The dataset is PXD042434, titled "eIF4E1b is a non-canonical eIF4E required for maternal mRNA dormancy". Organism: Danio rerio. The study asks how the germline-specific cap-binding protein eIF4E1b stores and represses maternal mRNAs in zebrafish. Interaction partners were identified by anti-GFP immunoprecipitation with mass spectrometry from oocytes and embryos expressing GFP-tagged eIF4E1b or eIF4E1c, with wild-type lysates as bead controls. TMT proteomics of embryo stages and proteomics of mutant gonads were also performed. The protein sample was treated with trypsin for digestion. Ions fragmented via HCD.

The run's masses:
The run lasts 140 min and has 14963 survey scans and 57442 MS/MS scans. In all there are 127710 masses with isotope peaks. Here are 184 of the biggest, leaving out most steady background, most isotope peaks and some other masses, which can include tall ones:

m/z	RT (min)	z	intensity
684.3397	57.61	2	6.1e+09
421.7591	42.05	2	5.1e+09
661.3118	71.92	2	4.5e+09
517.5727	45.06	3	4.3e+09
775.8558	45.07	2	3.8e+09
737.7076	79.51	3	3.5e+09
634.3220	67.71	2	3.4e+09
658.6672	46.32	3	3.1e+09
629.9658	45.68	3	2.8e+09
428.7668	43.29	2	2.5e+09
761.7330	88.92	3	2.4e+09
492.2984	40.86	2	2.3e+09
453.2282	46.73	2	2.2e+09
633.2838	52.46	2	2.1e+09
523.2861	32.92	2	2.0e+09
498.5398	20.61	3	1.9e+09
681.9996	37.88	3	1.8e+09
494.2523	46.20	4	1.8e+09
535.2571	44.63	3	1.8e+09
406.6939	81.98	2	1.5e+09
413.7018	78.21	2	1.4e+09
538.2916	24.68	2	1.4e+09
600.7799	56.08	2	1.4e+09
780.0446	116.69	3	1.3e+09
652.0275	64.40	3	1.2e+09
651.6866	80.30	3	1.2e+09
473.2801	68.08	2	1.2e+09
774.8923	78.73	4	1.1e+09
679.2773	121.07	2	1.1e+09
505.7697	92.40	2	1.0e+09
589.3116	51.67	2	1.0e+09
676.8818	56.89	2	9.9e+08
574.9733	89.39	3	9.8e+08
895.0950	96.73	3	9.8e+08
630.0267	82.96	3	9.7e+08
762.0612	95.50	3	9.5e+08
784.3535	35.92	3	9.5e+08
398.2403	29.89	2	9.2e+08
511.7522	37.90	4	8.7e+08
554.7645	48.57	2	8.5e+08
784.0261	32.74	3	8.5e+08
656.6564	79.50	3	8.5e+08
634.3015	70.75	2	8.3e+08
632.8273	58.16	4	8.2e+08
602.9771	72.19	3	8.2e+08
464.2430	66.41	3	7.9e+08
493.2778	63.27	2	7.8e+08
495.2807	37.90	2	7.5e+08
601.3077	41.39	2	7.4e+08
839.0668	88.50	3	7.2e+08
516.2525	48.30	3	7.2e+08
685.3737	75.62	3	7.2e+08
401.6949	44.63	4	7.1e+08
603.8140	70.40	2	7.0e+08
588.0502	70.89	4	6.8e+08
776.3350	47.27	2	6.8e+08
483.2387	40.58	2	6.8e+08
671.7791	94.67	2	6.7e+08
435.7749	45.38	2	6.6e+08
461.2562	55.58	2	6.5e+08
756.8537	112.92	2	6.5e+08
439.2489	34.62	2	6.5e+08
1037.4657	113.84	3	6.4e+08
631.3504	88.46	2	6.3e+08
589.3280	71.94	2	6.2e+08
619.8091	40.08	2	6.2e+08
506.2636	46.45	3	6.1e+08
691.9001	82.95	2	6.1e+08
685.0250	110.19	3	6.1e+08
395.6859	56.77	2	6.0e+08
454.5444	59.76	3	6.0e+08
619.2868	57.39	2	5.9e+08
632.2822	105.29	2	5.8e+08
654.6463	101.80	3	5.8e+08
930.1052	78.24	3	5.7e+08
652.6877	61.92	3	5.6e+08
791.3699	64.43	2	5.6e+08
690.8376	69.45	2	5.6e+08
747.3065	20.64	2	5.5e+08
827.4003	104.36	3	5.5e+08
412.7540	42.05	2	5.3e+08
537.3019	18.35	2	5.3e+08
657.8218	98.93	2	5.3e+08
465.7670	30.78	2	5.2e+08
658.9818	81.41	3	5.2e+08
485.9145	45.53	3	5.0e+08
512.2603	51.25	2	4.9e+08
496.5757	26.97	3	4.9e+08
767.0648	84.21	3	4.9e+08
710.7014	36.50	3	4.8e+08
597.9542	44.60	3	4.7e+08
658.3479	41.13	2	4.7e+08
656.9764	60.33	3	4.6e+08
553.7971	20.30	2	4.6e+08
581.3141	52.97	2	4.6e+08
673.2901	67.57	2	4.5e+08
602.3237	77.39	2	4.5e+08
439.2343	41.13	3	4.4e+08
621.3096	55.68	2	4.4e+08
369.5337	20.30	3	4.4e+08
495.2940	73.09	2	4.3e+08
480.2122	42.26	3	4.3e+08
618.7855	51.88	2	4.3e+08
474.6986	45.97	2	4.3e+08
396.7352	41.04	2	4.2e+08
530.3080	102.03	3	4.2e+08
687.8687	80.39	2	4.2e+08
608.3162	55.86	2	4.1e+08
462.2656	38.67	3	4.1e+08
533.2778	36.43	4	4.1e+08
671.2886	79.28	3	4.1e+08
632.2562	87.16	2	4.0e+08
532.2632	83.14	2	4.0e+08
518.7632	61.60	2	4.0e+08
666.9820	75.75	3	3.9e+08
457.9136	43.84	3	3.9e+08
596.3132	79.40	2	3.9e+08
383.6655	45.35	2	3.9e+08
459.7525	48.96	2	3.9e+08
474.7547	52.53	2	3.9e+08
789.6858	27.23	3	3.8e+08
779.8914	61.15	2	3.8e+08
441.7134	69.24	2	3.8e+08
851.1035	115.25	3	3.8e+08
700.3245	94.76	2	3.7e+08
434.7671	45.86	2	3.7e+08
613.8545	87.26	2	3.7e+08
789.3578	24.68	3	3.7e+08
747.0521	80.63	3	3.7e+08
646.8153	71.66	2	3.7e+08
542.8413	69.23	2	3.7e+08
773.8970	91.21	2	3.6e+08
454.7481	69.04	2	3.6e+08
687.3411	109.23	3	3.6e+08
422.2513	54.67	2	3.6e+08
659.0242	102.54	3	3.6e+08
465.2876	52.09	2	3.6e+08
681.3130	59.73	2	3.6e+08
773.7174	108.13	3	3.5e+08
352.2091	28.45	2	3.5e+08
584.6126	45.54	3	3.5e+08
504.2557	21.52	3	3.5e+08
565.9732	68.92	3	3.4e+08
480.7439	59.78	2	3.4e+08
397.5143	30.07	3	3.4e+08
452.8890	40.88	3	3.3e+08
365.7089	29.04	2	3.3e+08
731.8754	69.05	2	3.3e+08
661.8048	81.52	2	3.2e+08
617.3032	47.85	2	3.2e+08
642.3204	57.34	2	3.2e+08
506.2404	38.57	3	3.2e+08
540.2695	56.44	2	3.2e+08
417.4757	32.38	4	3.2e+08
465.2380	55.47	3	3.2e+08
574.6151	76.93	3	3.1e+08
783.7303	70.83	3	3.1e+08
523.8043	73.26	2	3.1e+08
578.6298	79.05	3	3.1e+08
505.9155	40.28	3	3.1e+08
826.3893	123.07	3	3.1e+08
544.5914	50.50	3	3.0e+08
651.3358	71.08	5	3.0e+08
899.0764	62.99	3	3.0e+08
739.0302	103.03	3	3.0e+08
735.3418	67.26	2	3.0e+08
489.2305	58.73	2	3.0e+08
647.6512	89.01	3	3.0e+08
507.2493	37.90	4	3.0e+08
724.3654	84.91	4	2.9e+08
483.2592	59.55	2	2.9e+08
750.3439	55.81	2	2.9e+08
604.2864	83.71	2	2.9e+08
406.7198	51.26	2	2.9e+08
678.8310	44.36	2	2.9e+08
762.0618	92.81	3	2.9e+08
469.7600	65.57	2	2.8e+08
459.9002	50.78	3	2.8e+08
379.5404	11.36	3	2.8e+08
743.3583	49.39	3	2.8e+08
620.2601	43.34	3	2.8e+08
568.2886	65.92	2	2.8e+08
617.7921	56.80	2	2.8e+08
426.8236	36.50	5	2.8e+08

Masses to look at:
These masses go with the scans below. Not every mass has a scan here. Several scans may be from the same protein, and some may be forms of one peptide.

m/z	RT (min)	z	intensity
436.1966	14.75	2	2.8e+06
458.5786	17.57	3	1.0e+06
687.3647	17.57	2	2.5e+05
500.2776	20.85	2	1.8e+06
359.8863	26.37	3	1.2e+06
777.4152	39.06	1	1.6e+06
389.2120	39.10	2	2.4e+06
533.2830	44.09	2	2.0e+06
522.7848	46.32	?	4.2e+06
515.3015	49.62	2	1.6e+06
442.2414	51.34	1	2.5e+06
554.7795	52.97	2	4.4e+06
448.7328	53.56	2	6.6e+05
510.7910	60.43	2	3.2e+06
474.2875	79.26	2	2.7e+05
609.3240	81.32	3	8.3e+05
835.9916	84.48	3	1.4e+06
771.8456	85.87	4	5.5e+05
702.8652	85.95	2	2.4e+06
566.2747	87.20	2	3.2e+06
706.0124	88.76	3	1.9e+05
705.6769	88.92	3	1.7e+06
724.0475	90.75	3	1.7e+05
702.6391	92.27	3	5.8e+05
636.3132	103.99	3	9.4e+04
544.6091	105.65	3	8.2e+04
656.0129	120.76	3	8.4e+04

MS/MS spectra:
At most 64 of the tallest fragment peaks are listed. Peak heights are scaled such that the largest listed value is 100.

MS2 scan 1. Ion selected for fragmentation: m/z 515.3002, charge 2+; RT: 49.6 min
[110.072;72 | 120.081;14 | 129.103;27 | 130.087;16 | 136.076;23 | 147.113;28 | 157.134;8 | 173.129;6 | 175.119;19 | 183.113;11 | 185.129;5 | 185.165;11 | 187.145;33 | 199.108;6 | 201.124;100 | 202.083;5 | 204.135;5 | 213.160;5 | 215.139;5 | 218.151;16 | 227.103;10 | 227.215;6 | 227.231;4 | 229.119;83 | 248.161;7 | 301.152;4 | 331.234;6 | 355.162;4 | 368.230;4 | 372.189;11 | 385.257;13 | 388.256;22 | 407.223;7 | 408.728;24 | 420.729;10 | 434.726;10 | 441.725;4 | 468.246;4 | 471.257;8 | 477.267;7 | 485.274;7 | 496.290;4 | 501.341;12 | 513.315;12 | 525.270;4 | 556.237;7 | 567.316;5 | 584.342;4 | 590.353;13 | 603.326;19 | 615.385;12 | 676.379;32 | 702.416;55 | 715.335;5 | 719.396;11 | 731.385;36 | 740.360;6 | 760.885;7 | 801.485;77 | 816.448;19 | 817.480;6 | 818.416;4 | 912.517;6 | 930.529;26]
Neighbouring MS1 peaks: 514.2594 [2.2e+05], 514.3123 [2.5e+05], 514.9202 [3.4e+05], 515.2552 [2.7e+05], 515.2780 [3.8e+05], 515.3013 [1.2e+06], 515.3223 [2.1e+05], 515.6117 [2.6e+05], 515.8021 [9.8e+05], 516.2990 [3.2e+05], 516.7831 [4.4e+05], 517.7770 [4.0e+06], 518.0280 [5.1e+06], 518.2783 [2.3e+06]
Peak assignments:
- y1 +K, 147.113
- y2 +A, 218.151
- y3 +I, 331.234
- y4 +G, 388.256
- y5 +L, 501.341
- y6 +N, 615.385
- y7 +S, 702.416
- y8 +V, 801.485
- y9 +E, 930.529
- b2 +VE, 229.119
- y1-H2O, 129.103
- y1-NH3, 130.087
- y9-H2O, 912.517
- a2, 201.124
- int IA-CO, 157.134
- int IA, 185.129
- int SN, 202.083
- int VSN, 301.152
- int SNLG, 372.189
Suggested sequence: VEVSNLGIAK - firm

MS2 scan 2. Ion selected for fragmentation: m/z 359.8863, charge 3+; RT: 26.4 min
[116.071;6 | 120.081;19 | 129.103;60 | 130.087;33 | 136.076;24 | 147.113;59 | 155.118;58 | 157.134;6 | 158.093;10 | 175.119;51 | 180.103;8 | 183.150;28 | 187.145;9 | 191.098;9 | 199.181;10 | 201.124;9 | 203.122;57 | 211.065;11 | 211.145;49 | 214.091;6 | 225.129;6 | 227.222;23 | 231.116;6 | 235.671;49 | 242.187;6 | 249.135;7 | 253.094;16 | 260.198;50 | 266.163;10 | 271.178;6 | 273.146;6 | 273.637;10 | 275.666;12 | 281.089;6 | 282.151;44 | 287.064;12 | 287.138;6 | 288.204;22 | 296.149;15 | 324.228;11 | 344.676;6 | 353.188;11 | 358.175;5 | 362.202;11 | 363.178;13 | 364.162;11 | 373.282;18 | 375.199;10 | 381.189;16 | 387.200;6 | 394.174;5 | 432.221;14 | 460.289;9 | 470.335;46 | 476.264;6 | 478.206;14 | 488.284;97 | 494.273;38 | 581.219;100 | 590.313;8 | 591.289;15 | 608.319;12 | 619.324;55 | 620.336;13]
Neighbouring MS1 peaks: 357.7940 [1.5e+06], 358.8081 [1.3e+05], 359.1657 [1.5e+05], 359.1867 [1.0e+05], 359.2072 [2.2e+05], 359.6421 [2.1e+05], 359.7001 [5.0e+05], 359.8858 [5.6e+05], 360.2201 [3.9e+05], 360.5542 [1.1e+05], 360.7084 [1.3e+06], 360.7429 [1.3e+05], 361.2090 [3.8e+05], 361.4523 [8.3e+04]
Peak assignments:
- y1 +K, 147.113
- y2 +I, 260.198
- y3 +L, 373.282
- y3++, 187.145
- y4 +P, 470.335
- y4++, 235.671
- b2 +KH, 266.163
- b3 +D, 381.189
- b3++, 191.098
- b4 +L, 494.273
- b5 +N, 608.319
- b6++ +P, 353.188
- y1-H2O, 129.103
- y1-NH3, 130.087
- y2-H2O, 242.187
- b2-NH3, 249.135
- b3-H2O, 363.178
- b3-NH3, 364.162
- b4-H2O, 476.264
- b5-NH3, 591.289
- b5-NH3++, 296.149
- b6-NH3++, 344.676
- int PLI, 324.228
Suggested sequence: KHDLNPLIK - firm

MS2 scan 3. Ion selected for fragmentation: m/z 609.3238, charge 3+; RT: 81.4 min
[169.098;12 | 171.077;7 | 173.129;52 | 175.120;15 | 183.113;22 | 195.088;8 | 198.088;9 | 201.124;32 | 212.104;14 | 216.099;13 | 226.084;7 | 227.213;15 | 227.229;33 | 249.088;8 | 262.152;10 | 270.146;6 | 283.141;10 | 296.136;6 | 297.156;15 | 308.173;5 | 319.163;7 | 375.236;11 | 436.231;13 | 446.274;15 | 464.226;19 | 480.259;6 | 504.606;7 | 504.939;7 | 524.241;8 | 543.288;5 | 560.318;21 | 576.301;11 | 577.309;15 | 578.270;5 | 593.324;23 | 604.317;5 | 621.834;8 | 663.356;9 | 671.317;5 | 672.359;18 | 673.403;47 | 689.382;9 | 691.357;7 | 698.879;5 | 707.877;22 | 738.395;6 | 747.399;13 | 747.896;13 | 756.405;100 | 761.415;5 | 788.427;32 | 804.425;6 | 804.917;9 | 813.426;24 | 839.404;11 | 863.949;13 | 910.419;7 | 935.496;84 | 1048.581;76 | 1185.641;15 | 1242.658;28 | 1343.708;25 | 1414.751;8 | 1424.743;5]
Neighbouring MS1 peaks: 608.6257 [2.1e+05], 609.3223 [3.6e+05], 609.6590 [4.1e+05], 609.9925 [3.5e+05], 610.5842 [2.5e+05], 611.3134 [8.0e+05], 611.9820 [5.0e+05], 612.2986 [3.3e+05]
Peak assignments:
- y1 +R, 175.120
- y2 +S, 262.152
- y3 +L, 375.236
- y4 +A, 446.274
- y5 +N, 560.318
- y6 +L, 673.403
- y7 +D, 788.427
- y8 +F, 935.496
- y9 +L, 1048.581
- y10 +H, 1185.641
- y10++, 593.324
- y11 +G, 1242.658
- y11++, 621.834
- y12 +T, 1343.708
- y12++, 672.359
- y13 +A, 1414.751
- y13++, 707.877
- y14++ +P, 756.405
- y14+++, 504.606
- y15++ +N, 813.426
- y16++ +T, 863.949
- y16+++, 576.301
- b2 +VT, 201.124
- y5-NH3, 543.288
- y12-H2O++, 663.356
- y13-H2O++, 698.879
- y14-H2O++, 747.399
- y14-NH3++, 747.896
- y15-H2O++, 804.425
- y15-NH3++, 804.917
- b2-H2O, 183.113
- b3-H2O, 297.156
- a2, 173.129
- int PA, 169.098
- int GH, 195.088
- int TN-H2O, 198.088
- int NP, 212.104
- int TN, 216.099
- int PAT, 270.146
- int NPA, 283.141
- int TGH, 296.136
- int GHL, 308.173
- int PATGH, 464.226
- int PATGHL, 577.309
- y14+++ M+1, 504.939
Suggested sequence: VTNPATGHLFDLNALSR - firm

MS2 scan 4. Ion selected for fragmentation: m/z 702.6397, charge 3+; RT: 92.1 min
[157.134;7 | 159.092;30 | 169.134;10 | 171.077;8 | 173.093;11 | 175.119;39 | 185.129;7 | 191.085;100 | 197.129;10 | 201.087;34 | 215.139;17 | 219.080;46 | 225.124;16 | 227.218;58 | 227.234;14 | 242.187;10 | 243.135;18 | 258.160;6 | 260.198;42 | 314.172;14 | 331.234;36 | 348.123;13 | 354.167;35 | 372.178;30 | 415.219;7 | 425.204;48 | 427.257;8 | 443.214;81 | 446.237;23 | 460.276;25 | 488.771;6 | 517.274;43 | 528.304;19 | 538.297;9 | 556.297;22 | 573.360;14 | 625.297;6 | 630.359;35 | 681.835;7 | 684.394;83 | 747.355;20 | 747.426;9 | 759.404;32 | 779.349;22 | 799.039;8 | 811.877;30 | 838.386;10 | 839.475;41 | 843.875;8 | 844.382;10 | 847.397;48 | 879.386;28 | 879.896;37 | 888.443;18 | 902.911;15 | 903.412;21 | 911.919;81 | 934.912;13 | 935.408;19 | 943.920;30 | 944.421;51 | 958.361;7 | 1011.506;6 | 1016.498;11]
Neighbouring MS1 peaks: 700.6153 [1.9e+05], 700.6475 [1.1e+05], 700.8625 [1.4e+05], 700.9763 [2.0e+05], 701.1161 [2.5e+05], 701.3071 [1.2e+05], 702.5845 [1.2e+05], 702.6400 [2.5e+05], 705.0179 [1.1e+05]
Peak assignments: -
Suggested sequence: unknown

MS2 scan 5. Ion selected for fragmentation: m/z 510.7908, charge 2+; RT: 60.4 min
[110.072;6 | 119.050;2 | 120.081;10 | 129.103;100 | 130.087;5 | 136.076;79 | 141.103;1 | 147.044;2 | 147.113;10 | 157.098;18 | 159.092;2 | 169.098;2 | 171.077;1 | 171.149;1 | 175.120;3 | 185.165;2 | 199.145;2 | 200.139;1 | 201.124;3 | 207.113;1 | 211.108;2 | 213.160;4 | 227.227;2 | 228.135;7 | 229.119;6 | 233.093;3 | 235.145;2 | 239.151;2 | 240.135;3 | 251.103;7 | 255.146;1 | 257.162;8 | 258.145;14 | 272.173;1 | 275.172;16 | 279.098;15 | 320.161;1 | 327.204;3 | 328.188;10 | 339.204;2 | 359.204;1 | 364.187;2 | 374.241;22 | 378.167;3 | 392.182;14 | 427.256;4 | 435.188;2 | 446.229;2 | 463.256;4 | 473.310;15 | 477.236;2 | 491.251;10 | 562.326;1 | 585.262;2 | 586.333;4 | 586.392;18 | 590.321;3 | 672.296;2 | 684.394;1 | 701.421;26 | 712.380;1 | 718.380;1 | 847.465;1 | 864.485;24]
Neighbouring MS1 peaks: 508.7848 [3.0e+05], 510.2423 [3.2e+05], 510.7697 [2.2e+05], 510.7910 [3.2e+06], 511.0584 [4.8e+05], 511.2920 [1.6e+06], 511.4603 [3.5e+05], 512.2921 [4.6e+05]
Peak assignments:
- y1 +K, 147.113
- y2 +Q, 275.172
- y3 +V, 374.241
- y4 +V, 473.310
- y5 +I, 586.392
- y6 +D, 701.421
- y7 +Y, 864.485
- b2 +GV, 157.098
- b3 +Y, 320.161
- b4 +D, 435.188
- y1-NH3, 130.087
- y2-H2O, 257.162
- y2-NH3, 258.145
- y6-NH3, 684.394
- y7-NH3, 847.465
- a2, 129.103
- int VV-CO, 171.149
- int IV-CO, 185.165
- int VV, 199.145
- int VQ-CO, 200.139
- int DI-CO, 201.124
- int IV, 213.160
- int VQ, 228.135
- int DI, 229.119
- int YD-CO, 251.103
- int YD, 279.098
- int VVQ, 327.204
- int DIV, 328.188
- int VYD, 378.167
- int YDI, 392.182
- int DIVV, 427.256
- int VYDI, 491.251
- immonium Y, 136.076
Suggested sequence: GVYDIVVQK - firm

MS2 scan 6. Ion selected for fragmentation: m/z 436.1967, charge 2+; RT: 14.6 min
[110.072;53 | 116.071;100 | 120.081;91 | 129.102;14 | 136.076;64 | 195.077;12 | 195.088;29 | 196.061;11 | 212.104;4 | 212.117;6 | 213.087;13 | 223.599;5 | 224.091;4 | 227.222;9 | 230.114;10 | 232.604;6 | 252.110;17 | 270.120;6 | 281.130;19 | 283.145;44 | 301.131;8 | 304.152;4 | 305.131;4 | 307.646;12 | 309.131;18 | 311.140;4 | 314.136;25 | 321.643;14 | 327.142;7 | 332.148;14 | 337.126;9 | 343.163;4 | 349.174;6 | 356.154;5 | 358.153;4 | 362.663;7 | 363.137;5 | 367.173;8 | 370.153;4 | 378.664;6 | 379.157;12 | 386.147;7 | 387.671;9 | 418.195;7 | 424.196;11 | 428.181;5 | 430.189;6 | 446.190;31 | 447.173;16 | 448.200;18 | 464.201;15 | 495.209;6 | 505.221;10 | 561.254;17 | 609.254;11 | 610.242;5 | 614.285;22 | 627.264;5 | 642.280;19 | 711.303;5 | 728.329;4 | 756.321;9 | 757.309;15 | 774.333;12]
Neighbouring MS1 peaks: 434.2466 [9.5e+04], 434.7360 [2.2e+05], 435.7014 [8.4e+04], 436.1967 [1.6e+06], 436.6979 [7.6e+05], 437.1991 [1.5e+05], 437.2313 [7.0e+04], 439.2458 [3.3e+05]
Peak assignments:
- y1 +P, 116.071
- y2 +N, 230.114
- y3 +H, 367.173
- y4 +G, 424.196
- y5 +H, 561.254
- y5++, 281.130
- y6++ +Y, 362.663
- b2 +FY, 311.140
- b3 +H, 448.200
- b4 +G, 505.221
- b5 +H, 642.280
- b5++, 321.643
- b6 +N, 756.321
- b6++, 378.664
- y2-H2O, 212.104
- y2-NH3, 213.087
- b3-H2O, 430.189
- b6-NH3++, 370.153
- a2, 283.145
- a5, 614.285
- a6, 728.329
- int HG, 195.088
- int HN, 252.110
- int YH, 301.131
- int GHN, 309.131
- int HGH, 332.148
- int YHG, 358.153
- int HGHN, 446.190
- int YHGH, 495.209
- immonium H, 110.072
- immonium F, 120.081
- immonium Y, 136.076
Suggested sequence: FYHGHNP - firm

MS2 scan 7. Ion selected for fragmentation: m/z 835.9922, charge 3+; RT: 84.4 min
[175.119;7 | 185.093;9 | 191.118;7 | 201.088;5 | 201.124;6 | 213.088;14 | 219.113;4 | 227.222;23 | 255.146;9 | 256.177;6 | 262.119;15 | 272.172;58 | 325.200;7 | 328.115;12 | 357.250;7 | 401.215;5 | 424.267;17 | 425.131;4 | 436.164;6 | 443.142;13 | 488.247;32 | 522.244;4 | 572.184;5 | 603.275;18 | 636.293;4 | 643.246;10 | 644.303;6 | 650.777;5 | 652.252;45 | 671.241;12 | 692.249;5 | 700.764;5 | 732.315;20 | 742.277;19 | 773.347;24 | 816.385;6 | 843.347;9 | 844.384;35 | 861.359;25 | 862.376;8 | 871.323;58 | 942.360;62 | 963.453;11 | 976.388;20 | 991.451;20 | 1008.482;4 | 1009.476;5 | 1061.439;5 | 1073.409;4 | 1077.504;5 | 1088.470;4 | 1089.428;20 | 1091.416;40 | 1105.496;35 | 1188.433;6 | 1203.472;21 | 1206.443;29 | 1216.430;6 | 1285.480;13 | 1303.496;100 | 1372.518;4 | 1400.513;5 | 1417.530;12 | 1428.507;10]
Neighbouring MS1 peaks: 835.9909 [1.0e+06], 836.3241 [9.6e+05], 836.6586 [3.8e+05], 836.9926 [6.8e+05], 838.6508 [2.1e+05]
Peak assignments:
- y1 +R, 175.119
- y2 +P, 272.172
- y3 +E, 401.215
- y4 +S, 488.247
- y5 +D, 603.275
- y6 +E, 732.315
- y7 +E, 861.359
- y8 +D, 976.388
- y9 +D, 1091.416
- y10 +D, 1206.443
- y11 +P, 1303.496
- y11++, 652.252
- y12 +N, 1417.530
- b2 +RV, 256.177
- b4 +S[+79.9663]V, 522.244
- b5 +C[+45.9877], 671.241
- b6 +A, 742.277
- b7 +E, 871.323
- b7++, 436.164
- b8 +A, 942.360
- b9 +F, 1089.428
- b10 +N, 1203.472
- y2-NH3, 255.146
- y7-H2O, 843.347
- y9-H2O, 1073.409
- y10-H2O, 1188.433
- y11-H2O, 1285.480
- y11-H2O++, 643.246
- y12-NH3, 1400.513
- y12-NH3++, 700.764
- b3-H3PO4, 325.200
- b4-H3PO4, 424.267
- b6-H3PO4, 644.303
- b7-H3PO4, 773.347
- b8-H3PO4, 844.384
- b9-H3PO4, 991.451
- b10-H3PO4, 1105.496
- a9, 1061.439
- int PD-CO, 185.093
- int AF-CO, 191.118
- int AE, 201.088
- int PD, 213.088
- int AF, 219.113
- int FN, 262.119
- int PDD, 328.115
- int PDDD, 443.142
- int PDDDE, 572.184
Suggested sequence: RVS[+79.9663]VC[+45.9877]AEAFNPDDDEEDSEPR - good

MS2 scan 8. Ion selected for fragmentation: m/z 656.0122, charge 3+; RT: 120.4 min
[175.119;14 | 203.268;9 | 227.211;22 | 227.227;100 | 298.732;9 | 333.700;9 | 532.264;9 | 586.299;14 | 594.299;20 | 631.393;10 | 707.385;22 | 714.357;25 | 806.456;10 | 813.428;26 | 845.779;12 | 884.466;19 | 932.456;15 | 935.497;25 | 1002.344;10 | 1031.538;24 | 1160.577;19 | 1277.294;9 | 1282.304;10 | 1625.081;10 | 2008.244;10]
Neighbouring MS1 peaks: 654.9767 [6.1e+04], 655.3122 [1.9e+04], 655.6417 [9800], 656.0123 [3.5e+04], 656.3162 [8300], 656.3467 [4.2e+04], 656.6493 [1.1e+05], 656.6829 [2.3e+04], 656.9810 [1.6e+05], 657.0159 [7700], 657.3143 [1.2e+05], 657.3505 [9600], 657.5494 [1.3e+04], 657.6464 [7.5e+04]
Peak assignments:
- y1 +R, 175.119
- y4 +YFT, 586.299
- y5 +Q, 714.357
- y6 +V, 813.428
- y7 +A, 884.466
- y8 +F, 1031.538
- y9 +E, 1160.577
- b5, 594.299
- b6 +L, 707.385
- b7 +V, 806.456
- b8 +E, 935.497
Suggested sequence: QRPPDLVEFAVQYFTR - firm

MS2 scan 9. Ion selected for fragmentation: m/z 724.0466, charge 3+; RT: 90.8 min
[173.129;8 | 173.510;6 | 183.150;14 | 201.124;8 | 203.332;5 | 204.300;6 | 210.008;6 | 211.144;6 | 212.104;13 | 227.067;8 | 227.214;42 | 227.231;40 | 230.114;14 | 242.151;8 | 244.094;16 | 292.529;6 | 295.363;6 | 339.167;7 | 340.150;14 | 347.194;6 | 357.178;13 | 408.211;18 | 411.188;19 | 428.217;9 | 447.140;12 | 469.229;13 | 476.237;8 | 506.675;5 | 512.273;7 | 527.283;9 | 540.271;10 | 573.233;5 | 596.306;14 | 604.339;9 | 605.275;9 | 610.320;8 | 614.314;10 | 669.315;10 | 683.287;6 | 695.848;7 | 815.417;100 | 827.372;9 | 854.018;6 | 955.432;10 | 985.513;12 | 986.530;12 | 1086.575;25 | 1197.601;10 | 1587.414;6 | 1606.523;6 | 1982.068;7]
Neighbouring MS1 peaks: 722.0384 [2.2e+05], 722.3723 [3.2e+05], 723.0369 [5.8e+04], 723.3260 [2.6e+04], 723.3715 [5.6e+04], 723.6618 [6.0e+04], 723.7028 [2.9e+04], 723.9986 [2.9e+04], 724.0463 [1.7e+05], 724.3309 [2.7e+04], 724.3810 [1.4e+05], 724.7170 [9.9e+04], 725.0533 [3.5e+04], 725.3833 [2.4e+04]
Peak assignments:
- y3 +AEK, 347.194
- y4 +E, 476.237
- y5 +E, 605.275
- y7 +PL, 815.417
- y7++, 408.211
- y9 +GI, 985.513
- y10 +T, 1086.575
- b2 +QD, 244.094
- b3 +L, 357.178
- b4 +A, 428.217
- b5 +V, 527.283
- b6 +S, 614.314
- y11-NH3, 1197.601
- b2-NH3, 227.067
- b3-H2O, 339.167
- b3-NH3, 340.150
- b4-NH3, 411.188
- b6-H2O, 596.306
- int SI-CO, 173.129
- int IP-CO, 183.150
- int SI, 201.124
- int IP, 211.144
- int QT-H2O, 212.104
- int QT, 230.114
- int IQ, 242.151
- int PLEE, 469.229
- int PLEEA, 540.271
- int PLEEAE, 669.315
Suggested sequence: QDLAVSIQTQTGIPLEEAEK - firm

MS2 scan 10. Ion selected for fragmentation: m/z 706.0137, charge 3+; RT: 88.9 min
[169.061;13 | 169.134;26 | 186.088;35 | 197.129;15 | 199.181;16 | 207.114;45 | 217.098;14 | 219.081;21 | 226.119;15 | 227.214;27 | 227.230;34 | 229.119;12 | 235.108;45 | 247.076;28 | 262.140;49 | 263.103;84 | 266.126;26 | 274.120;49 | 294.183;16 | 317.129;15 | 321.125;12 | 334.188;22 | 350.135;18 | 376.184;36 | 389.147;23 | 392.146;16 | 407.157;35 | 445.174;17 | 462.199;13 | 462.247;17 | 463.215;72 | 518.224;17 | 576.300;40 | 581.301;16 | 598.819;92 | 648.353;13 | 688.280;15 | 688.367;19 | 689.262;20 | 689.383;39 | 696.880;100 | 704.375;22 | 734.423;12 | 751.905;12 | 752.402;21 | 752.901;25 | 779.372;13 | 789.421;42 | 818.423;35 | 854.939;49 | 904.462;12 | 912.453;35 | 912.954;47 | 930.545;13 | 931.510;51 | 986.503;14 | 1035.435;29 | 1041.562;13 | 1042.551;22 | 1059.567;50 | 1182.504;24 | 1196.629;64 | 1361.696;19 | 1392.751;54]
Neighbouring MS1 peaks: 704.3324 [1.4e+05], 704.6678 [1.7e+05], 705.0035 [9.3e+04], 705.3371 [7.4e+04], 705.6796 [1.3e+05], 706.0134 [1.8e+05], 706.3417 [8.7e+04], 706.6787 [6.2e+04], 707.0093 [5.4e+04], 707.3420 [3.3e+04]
Peak assignments:
- y2 +DK, 262.140
- y3 +N, 376.184
- y4 +S, 463.215
- y5 +L, 576.300
- y6 +L, 689.383
- y7 +E, 818.423
- y8 +L, 931.510
- y9 +Q, 1059.567
- y10 +H, 1196.629
- y10++, 598.819
- y11++ +V, 648.353
- y12 +P, 1392.751
- y12++, 696.880
- y14++ +GQ, 789.421
- y15++ +M, 854.939
- y16++ +D, 912.453
- b4, 407.157
- y9-H2O, 1041.562
- y9-NH3, 1042.551
- y12-NH3++, 688.367
- y13-H2O++, 751.905
- y13-NH3++, 752.402
- b3-H2O, 274.120
- b4-H2O, 389.147
- int PV-CO, 169.134
- int GQ, 186.088
- int PV, 197.129
- int SF-CO, 207.114
- int SF-H2O, 217.098
- int DM-CO, 219.081
- int QP, 226.119
- int SF, 235.108
- int DM, 247.076
- int FD, 263.103
- int HQ, 266.126
- int MGQ, 317.129
- int PVH, 334.188
- int SFD, 350.135
- int QPVH, 462.247
- int PVHQLE, 704.375
- y13-NH3++ M+1, 752.901
- y16++ M+1, 912.954
Suggested sequence: GSFDMGQPVHQLELLSNDK with an M+1 precursor - firm

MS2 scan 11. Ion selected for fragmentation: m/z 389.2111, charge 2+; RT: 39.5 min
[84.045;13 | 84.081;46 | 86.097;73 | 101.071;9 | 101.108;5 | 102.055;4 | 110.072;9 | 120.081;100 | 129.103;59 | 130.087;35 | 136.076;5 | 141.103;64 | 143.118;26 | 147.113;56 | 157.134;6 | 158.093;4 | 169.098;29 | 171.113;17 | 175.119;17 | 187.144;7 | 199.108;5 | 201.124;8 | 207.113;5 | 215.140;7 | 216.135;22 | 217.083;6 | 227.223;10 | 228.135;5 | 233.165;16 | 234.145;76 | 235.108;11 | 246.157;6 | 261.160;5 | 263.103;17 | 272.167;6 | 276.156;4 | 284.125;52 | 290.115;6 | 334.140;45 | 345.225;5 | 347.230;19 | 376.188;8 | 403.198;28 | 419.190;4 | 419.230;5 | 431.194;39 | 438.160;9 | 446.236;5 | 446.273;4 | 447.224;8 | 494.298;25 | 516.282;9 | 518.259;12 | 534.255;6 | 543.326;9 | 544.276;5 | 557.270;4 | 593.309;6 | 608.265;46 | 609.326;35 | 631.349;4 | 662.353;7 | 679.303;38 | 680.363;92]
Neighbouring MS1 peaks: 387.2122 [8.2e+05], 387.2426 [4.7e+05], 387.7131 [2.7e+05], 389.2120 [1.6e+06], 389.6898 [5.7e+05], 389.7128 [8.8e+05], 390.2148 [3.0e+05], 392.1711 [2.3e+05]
Peak assignments:
- y1 +K, 147.113
- y2 +S, 234.145
- y3 +L, 347.230
- y4 +F, 494.298
- y5 +D, 609.326
- y6 +A, 680.363
- b2 +PA, 169.098
- b3 +D, 284.125
- b4 +F, 431.194
- b5 +L, 544.276
- y1-H2O, 129.103
- y1-NH3, 130.087
- y2-H2O, 216.135
- y6-H2O, 662.353
- a2, 141.103
- a4, 403.198
- a5, 516.282
- int LS, 201.124
- int FL-CO, 233.165
- int DF-CO, 235.108
- int FL, 261.160
- int DF, 263.103
- int ADF, 334.140
- int DFL, 376.188
- int ADFL, 447.224
- immonium K-NH3, 84.081
- immonium L/I, 86.097
- immonium K, 101.108
- immonium F, 120.081
Suggested sequence: PADFLSK - firm

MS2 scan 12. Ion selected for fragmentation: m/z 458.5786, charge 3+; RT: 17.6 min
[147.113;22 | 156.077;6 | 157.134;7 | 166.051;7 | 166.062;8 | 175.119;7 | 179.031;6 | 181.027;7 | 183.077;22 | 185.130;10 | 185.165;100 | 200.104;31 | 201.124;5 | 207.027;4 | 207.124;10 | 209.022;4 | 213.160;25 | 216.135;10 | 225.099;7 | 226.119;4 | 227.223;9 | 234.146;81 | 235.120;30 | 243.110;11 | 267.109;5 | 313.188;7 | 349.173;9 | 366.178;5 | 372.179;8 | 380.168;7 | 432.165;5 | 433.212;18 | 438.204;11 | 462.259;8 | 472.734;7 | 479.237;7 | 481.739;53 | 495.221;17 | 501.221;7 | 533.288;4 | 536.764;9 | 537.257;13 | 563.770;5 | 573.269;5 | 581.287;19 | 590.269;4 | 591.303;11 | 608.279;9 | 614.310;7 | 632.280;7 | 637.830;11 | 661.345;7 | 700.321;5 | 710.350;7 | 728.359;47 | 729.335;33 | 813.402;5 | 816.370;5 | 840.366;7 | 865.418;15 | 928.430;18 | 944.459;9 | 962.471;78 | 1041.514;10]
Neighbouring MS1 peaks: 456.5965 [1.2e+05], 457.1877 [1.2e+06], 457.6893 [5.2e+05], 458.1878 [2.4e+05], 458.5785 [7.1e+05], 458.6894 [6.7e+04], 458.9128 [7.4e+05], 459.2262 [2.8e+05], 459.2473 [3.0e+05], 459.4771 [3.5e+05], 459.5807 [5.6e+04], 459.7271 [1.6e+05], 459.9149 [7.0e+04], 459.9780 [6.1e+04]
Peak assignments:
- y1 +K, 147.113
- y2 +S, 234.146
- y3 +D, 349.173
- y4 +L, 462.259
- y5 +E, 591.303
- y6 +H, 728.359
- y7 +H, 865.418
- y7++, 433.212
- y8 +P, 962.471
- y8++, 481.739
- y10++ +AQ, 581.287
- y11++ +L, 637.830
- b2 +VL, 213.160
- b11++, 614.310
- y2-H2O, 216.135
- y6-H2O, 710.350
- y8-H2O, 944.459
- y8-H2O++, 472.734
- y9-H2O++, 536.764
- y9-NH3++, 537.257
- a2, 185.165
- int LA-CO, 157.134
- int LA, 185.130
- int AQ, 200.104
- int PH-CO, 207.124
- int QP, 226.119
- int PH, 235.120
- int HE, 267.109
- int LAQ, 313.188
- int PHH, 372.179
- int HELD, 495.221
- int PHHE, 501.221
- int PHHELD, 729.335
Suggested sequence: VLAQPHHELDSK - firm

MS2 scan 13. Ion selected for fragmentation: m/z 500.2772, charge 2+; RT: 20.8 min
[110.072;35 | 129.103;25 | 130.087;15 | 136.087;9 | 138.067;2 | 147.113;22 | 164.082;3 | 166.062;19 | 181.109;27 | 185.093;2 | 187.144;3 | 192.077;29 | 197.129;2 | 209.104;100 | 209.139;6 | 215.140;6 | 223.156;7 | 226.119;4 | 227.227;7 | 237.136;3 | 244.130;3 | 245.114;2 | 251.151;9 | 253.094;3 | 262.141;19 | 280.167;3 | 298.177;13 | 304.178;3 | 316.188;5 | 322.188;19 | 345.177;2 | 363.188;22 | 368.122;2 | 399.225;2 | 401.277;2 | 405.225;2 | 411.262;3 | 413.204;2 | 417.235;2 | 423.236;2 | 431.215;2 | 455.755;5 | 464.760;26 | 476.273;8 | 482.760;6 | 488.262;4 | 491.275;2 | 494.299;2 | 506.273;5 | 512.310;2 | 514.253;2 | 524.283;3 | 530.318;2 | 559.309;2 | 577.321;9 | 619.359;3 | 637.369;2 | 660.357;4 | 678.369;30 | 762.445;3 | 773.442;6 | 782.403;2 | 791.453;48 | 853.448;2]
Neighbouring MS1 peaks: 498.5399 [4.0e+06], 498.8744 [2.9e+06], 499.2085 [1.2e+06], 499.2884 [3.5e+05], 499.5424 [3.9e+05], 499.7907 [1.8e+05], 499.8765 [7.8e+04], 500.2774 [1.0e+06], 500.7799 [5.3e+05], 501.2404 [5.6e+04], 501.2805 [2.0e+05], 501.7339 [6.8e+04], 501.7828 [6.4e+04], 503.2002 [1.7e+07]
Peak assignments:
- y1 +K, 147.113
- y2 +D, 262.141
- y3 +T, 363.188
- y4 +L, 476.273
- y5 +T, 577.321
- b4, 423.236
- b5 +T, 524.283
- b6 +L, 637.369
- b8 +TD, 853.448
- y1-H2O, 129.103
- y1-NH3, 130.087
- y2-H2O, 244.130
- y2-NH3, 245.114
- y3-H2O, 345.177
- y5-H2O, 559.309
- b4-H2O, 405.225
- b5-H2O, 506.273
- b6-H2O, 619.359
- precursor-H2O++, 491.275
- int TLT-H2O, 298.177
- int TLT, 316.188
- int TLTD, 431.215
- immonium H, 110.072
Suggested sequence: HTIATLTDK - tentative or HTIALTTDK - speculative
These differ by one swap of neighbours.

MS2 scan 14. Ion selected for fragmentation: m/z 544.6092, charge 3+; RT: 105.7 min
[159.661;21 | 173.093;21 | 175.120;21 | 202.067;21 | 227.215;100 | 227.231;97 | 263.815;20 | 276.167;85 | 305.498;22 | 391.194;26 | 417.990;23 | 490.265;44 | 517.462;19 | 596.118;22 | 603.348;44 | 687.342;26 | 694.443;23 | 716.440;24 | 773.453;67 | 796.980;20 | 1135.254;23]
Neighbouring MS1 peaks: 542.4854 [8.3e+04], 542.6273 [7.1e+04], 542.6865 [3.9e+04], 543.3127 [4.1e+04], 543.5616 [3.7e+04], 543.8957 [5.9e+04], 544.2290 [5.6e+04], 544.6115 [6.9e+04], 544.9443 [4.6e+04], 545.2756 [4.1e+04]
Peak assignments:
- y1 +R, 175.120
- y2 +T, 276.167
- y3 +D, 391.194
- y4 +V, 490.265
- y5 +L, 603.348
- y6 +L, 716.440
- y7 +G, 773.453
- a2, 173.093
Suggested sequence: AESDEDLVGLLVDTR - firm

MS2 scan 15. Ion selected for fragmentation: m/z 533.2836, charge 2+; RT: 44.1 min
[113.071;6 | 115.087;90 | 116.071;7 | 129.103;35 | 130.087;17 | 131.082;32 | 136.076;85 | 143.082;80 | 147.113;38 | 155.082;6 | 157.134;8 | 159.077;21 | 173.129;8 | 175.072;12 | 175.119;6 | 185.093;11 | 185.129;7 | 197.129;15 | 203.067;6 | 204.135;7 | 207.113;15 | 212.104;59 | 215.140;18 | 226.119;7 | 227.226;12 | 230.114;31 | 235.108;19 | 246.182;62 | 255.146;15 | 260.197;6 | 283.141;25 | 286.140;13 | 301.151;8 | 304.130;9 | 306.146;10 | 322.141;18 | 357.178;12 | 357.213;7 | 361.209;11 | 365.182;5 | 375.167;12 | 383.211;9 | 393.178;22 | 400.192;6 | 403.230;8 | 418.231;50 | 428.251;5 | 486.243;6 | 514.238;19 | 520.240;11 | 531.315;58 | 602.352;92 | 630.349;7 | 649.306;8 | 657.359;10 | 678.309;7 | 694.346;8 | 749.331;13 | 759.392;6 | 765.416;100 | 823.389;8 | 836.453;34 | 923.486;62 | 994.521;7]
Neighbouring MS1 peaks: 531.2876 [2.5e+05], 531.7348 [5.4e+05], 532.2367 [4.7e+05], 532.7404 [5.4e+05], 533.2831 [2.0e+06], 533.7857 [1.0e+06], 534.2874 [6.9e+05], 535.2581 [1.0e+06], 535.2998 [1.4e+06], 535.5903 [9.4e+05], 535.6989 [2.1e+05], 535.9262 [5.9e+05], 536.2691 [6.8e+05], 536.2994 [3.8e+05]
Peak assignments:
- y1 +K, 147.113
- y2 +V, 246.182
- y3 +D, 361.209
- y4 +G, 418.231
- y5 +I, 531.315
- y6 +A, 602.352
- y7 +Y, 765.416
- y7++, 383.211
- y8 +A, 836.453
- y9 +S, 923.486
- y10 +A, 994.521
- b2 +AA, 143.082
- b3 +S, 230.114
- b4 +A, 301.151
- y1-H2O, 129.103
- y1-NH3, 130.087
- b3-H2O, 212.104
- b4-H2O, 283.141
- a2, 115.087
- int AS-CO, 131.082
- int AI-CO, 157.134
- int AS, 159.077
- int AI, 185.129
- int AY-CO, 207.113
- int AY, 235.108
- int IGD, 286.140
- int SAY-H2O, 304.130
- int AYA, 306.146
- int SAY, 322.141
- int AIGD, 357.178
- int ASAY, 393.178
- immonium Y, 136.076
Suggested sequence: AASAYAIGDVK - firm

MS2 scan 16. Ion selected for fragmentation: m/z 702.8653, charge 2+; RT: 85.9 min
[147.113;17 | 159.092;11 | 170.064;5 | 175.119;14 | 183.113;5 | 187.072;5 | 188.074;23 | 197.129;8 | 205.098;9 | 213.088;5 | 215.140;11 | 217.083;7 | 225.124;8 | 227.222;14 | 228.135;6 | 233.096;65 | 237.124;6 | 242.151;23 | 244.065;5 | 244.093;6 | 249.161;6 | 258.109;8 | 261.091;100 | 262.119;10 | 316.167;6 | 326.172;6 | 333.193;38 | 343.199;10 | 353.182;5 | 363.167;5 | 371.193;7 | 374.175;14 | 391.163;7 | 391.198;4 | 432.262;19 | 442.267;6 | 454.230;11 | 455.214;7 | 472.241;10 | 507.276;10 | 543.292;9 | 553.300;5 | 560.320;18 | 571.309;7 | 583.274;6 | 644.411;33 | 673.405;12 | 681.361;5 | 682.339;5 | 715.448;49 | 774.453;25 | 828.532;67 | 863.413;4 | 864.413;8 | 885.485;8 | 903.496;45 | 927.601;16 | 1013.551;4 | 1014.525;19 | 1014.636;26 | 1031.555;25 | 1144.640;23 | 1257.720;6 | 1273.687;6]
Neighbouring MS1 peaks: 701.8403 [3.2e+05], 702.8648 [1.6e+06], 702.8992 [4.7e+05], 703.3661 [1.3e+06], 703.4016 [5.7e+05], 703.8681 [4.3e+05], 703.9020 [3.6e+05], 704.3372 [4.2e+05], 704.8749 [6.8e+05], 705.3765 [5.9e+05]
Peak assignments:
- y1 +K, 147.113
- y2 +W, 333.193
- y3 +V, 432.262
- y4 +Q, 560.320
- y5 +I, 673.405
- y6 +T, 774.453
- y7 +E, 903.496
- y8 +Q, 1031.555
- y9 +L, 1144.640
- y10 +E, 1273.687
- b2 +ME, 261.091
- b3 +L, 374.175
- y2-NH3, 316.167
- y4-NH3, 543.292
- y7-H2O, 885.485
- y8-H2O, 1013.551
- y8-NH3, 1014.525
- y8-H2O++, 507.276
- a2, 233.096
- int TI-H2O, 197.129
- int TI, 215.140
- int QV, 228.135
- int LQ, 242.151
- int QE, 258.109
- int TIQ, 343.199
- int ELQ-H2O, 353.182
- int ELQ, 371.193
- int TIQV, 442.267
- int LQET, 472.241
- immonium W, 159.092
Suggested sequence: MELQETIQVWK - firm

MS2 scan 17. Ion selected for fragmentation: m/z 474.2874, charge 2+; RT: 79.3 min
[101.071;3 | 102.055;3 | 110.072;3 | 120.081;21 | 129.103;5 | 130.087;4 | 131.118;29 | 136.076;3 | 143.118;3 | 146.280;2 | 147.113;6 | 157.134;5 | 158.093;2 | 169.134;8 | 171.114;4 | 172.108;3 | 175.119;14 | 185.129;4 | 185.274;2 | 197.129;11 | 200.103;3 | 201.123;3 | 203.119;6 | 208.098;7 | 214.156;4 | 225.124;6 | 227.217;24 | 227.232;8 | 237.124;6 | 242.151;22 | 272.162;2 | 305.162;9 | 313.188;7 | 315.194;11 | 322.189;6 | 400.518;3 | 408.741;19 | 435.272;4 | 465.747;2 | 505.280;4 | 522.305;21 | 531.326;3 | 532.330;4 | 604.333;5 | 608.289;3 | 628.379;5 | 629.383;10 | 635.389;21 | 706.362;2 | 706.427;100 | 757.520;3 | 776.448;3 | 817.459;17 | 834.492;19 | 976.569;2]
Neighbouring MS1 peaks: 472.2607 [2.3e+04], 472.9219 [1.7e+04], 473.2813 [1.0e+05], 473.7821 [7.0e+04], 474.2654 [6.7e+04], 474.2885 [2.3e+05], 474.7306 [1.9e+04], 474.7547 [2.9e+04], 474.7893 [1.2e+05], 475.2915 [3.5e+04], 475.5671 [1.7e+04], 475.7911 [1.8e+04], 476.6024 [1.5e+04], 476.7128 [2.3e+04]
Peak assignments:
- y1 +R, 175.119
- y2 +F, 322.189
- y3 +L, 435.272
- y4 +S, 522.305
- y5 +L, 635.389
- y6 +A, 706.427
- y7 +Q, 834.492
- b2 +IQ, 242.151
- b3 +A, 313.188
- y1-NH3, 158.093
- y2-NH3, 305.162
- y4-NH3, 505.280
- y7-NH3, 817.459
- y7-H2O++, 408.741
- b2-NH3, 225.124
- a2, 214.156
- int AL-CO, 157.134
- int QA-CO, 172.108
- int AL, 185.129
- int QA, 200.103
- int LS, 201.123
- int ALS, 272.162
- immonium Q, 101.071
- immonium F, 120.081
Suggested sequence: IQALSLFR - firm

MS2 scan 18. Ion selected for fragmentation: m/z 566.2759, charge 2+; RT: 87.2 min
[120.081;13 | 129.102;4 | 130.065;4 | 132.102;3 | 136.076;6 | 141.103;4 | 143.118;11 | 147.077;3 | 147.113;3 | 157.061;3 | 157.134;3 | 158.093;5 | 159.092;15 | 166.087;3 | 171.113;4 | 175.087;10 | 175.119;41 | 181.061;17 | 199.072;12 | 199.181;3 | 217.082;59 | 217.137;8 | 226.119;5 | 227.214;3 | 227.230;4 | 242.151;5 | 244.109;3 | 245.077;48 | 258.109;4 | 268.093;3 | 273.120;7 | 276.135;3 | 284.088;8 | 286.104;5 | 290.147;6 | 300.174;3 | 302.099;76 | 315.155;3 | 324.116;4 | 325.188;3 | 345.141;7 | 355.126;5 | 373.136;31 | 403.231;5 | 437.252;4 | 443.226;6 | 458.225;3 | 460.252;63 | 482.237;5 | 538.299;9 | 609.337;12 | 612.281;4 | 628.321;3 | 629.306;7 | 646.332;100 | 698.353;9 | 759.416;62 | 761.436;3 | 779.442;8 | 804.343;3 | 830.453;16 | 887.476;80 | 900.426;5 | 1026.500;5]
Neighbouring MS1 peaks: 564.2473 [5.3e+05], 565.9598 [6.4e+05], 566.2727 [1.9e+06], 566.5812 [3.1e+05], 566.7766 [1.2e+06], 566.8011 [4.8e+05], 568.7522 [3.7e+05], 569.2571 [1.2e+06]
Peak assignments:
- y1 +R, 175.119
- y2 +D, 290.147
- y3 +L, 403.231
- y4 +G, 460.252
- y5 +W, 646.332
- y6 +L, 759.416
- y7 +A, 830.453
- y8 +G, 887.476
- b2 +DE, 245.077
- b3 +G, 302.099
- b4 +A, 373.136
- y1-NH3, 158.093
- y2-NH3, 273.120
- y4-NH3, 443.226
- y5-H2O, 628.321
- y5-NH3, 629.306
- y5-NH3++, 315.155
- b3-H2O, 284.088
- b4-H2O, 355.126
- a2, 217.082
- a4, 345.141
- int GL-CO, 143.118
- int GL, 171.113
- int GAL, 242.151
- int WG, 244.109
- int EGA, 258.109
- int LW, 300.174
- immonium W, 159.092
Suggested sequence: DEGALWGLDR - firm

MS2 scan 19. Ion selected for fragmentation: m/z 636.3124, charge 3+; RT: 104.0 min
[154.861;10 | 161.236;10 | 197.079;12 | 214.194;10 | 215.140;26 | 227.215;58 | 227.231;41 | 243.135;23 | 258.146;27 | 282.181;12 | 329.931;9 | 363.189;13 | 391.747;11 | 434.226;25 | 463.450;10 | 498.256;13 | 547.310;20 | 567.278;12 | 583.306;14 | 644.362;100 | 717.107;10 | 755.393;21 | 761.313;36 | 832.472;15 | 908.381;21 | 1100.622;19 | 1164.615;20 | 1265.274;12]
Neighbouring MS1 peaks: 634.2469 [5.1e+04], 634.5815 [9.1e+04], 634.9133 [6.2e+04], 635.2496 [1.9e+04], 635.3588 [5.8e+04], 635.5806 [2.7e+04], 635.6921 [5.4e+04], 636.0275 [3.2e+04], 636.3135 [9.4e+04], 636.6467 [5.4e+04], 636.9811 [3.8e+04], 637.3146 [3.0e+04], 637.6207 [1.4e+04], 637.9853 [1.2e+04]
Peak assignments:
- y3 +TDK, 363.189
- y4 +A, 434.226
- y5 +L, 547.310
- y6 +P, 644.362
- b7, 761.313
- b8 +F, 908.381
- y7-NH3, 755.393
- int PLA, 282.181
- int PLATD, 498.256
Suggested sequence: DPNTGFEFNLQPLATDK - good

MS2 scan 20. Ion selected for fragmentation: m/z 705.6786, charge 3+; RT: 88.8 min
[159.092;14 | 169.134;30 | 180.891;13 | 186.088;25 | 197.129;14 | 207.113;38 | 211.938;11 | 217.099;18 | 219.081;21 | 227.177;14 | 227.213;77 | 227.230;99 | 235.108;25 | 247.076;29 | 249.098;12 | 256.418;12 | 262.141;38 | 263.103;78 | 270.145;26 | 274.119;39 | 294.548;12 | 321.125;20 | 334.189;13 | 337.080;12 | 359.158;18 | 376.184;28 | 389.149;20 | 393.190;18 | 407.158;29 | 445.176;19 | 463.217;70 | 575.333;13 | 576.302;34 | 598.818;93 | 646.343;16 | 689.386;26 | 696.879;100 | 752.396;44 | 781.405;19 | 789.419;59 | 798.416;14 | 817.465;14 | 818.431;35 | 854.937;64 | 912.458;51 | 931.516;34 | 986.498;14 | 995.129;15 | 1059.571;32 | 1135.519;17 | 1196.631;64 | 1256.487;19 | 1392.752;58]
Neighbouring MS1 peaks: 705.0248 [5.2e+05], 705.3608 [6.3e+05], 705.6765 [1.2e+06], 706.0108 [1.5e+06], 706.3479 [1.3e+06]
Peak assignments:
- y2 +DK, 262.141
- y3 +N, 376.184
- y4 +S, 463.217
- y5 +L, 576.302
- y6 +L, 689.386
- y7 +E, 818.431
- y8 +L, 931.516
- y9 +Q, 1059.571
- y10 +H, 1196.631
- y10++, 598.818
- y12 +PV, 1392.752
- y12++, 696.879
- y14++ +GQ, 789.419
- y15++ +M, 854.937
- y16++ +D, 912.458
- b4, 407.158
- y3-NH3, 359.158
- y13-NH3++, 752.396
- b3-H2O, 274.119
- b4-H2O, 389.149
- int PV-CO, 169.134
- int GQ, 186.088
- int PV, 197.129
- int SF-CO, 207.113
- int SF-H2O, 217.099
- int DM-CO, 219.081
- int LL, 227.177
- int SF, 235.108
- int DM, 247.076
- int FD, 263.103
- int PVH, 334.189
- int PVHQL, 575.333
Suggested sequence: GSFDMGQPVHQLELLSNDK - firm

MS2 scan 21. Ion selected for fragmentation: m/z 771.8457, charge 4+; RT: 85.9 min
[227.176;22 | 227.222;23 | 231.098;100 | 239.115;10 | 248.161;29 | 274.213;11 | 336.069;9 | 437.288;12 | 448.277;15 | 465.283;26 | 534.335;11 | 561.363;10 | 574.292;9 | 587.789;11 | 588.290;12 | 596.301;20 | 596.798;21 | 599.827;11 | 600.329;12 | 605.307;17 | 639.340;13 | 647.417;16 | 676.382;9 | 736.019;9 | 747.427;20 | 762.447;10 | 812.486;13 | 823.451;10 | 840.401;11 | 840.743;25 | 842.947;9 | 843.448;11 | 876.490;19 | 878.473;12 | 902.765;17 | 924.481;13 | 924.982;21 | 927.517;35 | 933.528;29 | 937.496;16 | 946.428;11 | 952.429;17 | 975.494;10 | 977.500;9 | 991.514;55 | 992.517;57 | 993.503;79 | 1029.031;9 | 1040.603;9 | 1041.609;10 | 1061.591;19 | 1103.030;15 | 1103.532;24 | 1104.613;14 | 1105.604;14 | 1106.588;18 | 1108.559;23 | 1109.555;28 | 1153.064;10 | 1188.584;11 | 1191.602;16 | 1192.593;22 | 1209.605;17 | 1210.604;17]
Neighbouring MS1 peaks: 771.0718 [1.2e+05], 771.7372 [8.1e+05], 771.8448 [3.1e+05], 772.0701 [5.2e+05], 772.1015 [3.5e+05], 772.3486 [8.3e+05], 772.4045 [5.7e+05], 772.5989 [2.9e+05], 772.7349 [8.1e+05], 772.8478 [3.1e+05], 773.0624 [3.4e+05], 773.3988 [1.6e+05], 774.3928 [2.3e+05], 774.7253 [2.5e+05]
Peak assignments:
- y2 +TK, 248.161
- y4 +SL, 448.277
- y5 +L, 561.363
- y7 +GE, 747.427
- y9 +SV, 933.528
- y10 +Q, 1061.591
- y11++ +H, 599.827
- y16++, 842.947
- y17++ +Y, 924.481
- y20++ +C[+45.9877]AH, 1103.030
- y24+++, 840.401
- b2 +TE, 231.098
- int EC[+45.9877]G, 336.069
- y11++ M+1, 600.329
- y16++ M+1, 843.448
- y17++ M+1, 924.982
- y20++ M+1, 1103.532
Suggested sequence: TEC[+45.9877]GEGSAVC[+45.9877]AHYLTSGQHQSVGELSLTK - good

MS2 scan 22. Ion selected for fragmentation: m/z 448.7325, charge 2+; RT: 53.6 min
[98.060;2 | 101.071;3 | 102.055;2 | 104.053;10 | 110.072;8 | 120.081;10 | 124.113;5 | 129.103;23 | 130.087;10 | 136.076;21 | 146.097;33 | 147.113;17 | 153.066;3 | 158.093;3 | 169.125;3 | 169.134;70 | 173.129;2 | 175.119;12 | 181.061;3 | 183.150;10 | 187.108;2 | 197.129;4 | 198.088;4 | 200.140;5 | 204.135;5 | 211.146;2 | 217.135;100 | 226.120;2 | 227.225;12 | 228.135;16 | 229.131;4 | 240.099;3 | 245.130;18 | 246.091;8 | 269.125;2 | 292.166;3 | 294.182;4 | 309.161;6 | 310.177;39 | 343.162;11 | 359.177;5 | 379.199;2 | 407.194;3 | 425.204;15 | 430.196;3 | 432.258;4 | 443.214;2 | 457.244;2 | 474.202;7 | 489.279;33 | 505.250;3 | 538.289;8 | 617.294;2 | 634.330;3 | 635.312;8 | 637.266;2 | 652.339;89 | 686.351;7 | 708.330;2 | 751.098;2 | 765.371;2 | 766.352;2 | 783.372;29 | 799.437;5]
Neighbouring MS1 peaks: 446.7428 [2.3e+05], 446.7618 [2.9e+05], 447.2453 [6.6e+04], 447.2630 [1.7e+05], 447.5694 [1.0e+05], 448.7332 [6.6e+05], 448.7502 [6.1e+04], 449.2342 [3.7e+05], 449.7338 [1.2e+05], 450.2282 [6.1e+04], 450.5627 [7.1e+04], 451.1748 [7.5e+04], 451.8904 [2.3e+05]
Peak assignments:
- y1 +K, 147.113
- y2 +Y, 310.177
- y3 +D, 425.204
- y4 +L, 538.289
- y6 +MN, 783.372
- b2 +LM, 245.130
- b3 +N, 359.177
- y1-H2O, 129.103
- y1-NH3, 130.087
- y2-H2O, 292.166
- y3-H2O, 407.194
- y6-NH3, 766.352
- a2, 217.135
- int NL-CO, 200.140
- int NL, 228.135
- int MN, 246.091
- int NLD, 343.162
- int MNLD, 474.202
- immonium M, 104.053
- immonium Y, 136.076
Suggested sequence: LMNLDYK - firm

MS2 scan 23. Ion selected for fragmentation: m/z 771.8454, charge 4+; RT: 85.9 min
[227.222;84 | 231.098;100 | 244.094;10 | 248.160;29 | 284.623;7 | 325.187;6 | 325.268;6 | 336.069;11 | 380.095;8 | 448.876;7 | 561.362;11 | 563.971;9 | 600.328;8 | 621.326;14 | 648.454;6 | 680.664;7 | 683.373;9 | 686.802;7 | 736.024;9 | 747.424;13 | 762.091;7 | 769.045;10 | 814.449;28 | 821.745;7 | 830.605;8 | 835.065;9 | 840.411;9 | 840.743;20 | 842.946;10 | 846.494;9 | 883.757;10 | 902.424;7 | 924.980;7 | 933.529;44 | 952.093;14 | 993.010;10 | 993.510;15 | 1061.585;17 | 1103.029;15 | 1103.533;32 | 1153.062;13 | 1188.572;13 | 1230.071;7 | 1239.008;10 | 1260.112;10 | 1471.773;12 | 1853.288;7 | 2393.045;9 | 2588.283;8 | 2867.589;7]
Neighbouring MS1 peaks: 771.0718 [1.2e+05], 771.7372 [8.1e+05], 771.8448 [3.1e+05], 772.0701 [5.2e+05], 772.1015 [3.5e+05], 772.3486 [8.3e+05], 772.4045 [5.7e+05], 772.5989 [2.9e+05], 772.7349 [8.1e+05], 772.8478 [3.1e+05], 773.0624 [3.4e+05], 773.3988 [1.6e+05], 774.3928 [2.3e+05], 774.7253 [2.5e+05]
The same precursor as scan 21 and at about the same time. Shared peaks include scan 21's y2, y5, y7, y9, y10, y16++, y20++ and y24+++.
Peak assignments:
- y2 +TK, 248.160
- y5 +LSL, 561.362
- y7 +GE, 747.424
- y8 +V, 846.494
- y9 +S, 933.529
- y10 +Q, 1061.585
- y16++, 842.946
- y18++ +HY, 993.010
- y20++ +C[+45.9877]A, 1103.029
- y24++, 1260.112
- y24+++, 840.411
- y26+++ +GE, 902.424
- y27+++ +C[+45.9877], 952.093
- b2 +TE, 231.098
- b3 +C[+45.9877], 380.095
- int GEG, 244.094
- int EC[+45.9877]G, 336.069
- y24+++ M+1, 840.743
- y18++ M+1, 993.510
- y20++ M+1, 1103.533
Suggested sequence: TEC[+45.9877]GEGSAVC[+45.9877]AHYLTSGQHQSVGELSLTK - good

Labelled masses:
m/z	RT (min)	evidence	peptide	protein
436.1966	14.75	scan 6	FYHGHNP	ndufa6
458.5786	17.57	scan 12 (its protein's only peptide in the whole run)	VLAQPHHELDSK	msi2a (rests on one peptide)
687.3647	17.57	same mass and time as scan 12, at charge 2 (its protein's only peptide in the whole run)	VLAQPHHELDSK	msi2a (rests on one peptide)
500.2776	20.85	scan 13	HTIATLTDK (only a guess)	-
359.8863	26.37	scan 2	KHDLNPLIK	igf2r
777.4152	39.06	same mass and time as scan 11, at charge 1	PADFLSK	ndufa6
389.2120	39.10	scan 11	PADFLSK	ndufa6
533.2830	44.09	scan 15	AASAYAIGDVK	prkar2aa
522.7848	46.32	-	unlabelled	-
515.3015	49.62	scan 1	VEVSNLGIAK	igf2r
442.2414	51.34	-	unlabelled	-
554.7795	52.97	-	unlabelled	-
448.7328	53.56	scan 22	LMNLDYK	igf2r
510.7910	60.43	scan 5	GVYDIVVQK	prkar2aa
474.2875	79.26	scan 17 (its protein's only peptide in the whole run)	IQALSLFR	ncoa5 (rests on one peptide)
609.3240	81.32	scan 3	VTNPATGHLFDLNALSR	igf2r
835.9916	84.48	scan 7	RVS[+79.9663]VC[+45.9877]AEAFNPDDDEEDSEPR	prkar2aa
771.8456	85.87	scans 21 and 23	TEC[+45.9877]GEGSAVC[+45.9877]AHYLTSGQHQSVGELSLTK	igf2r
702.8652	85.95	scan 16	MELQETIQVWK	ndufa6
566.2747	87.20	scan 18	DEGALWGLDR	prkar2aa
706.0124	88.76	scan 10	GSFDMGQPVHQLELLSNDK with an M+1 precursor	igf2r
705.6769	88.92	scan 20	GSFDMGQPVHQLELLSNDK	igf2r
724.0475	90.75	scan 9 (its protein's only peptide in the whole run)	QDLAVSIQTQTGIPLEEAEK	aldh16a1 (rests on one peptide)
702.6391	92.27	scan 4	unlabelled	-
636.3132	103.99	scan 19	DPNTGFEFNLQPLATDK	igf2r
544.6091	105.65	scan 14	AESDEDLVGLLVDTR	igf2r
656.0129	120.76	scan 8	QRPPDLVEFAVQYFTR	prkar2aa

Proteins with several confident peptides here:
- Scans 1, 2, 3, 10, 14, 19, 20, 21, 22 and 23: 8 peptides of Cation-independent mannose 6-phosphate receptor (igf2r, Q2TTK0). These scans cover residues 66-94, 172-180, 226-244, 833-842, 925-941, 1500-1516, 1852-1858 and 2416-2430 of its 2459 residues.
- Scans 5, 7, 8, 15 and 18: 5 peptides of cAMP-dependent protein kinase type II-alpha regulatory subunit (prkar2aa, A9C3T0). These scans cover residues 23-38, 94-114, 179-187, 222-231 and 344-354 of its 397 residues.
- Scans 6, 11 and 16: 3 peptides of NADH dehydrogenase [ubiquinone] 1 alpha subcomplex subunit 6 (ndufa6, Q8AW03). These scans cover residues 88-98 and 115-128 of its 128 residues.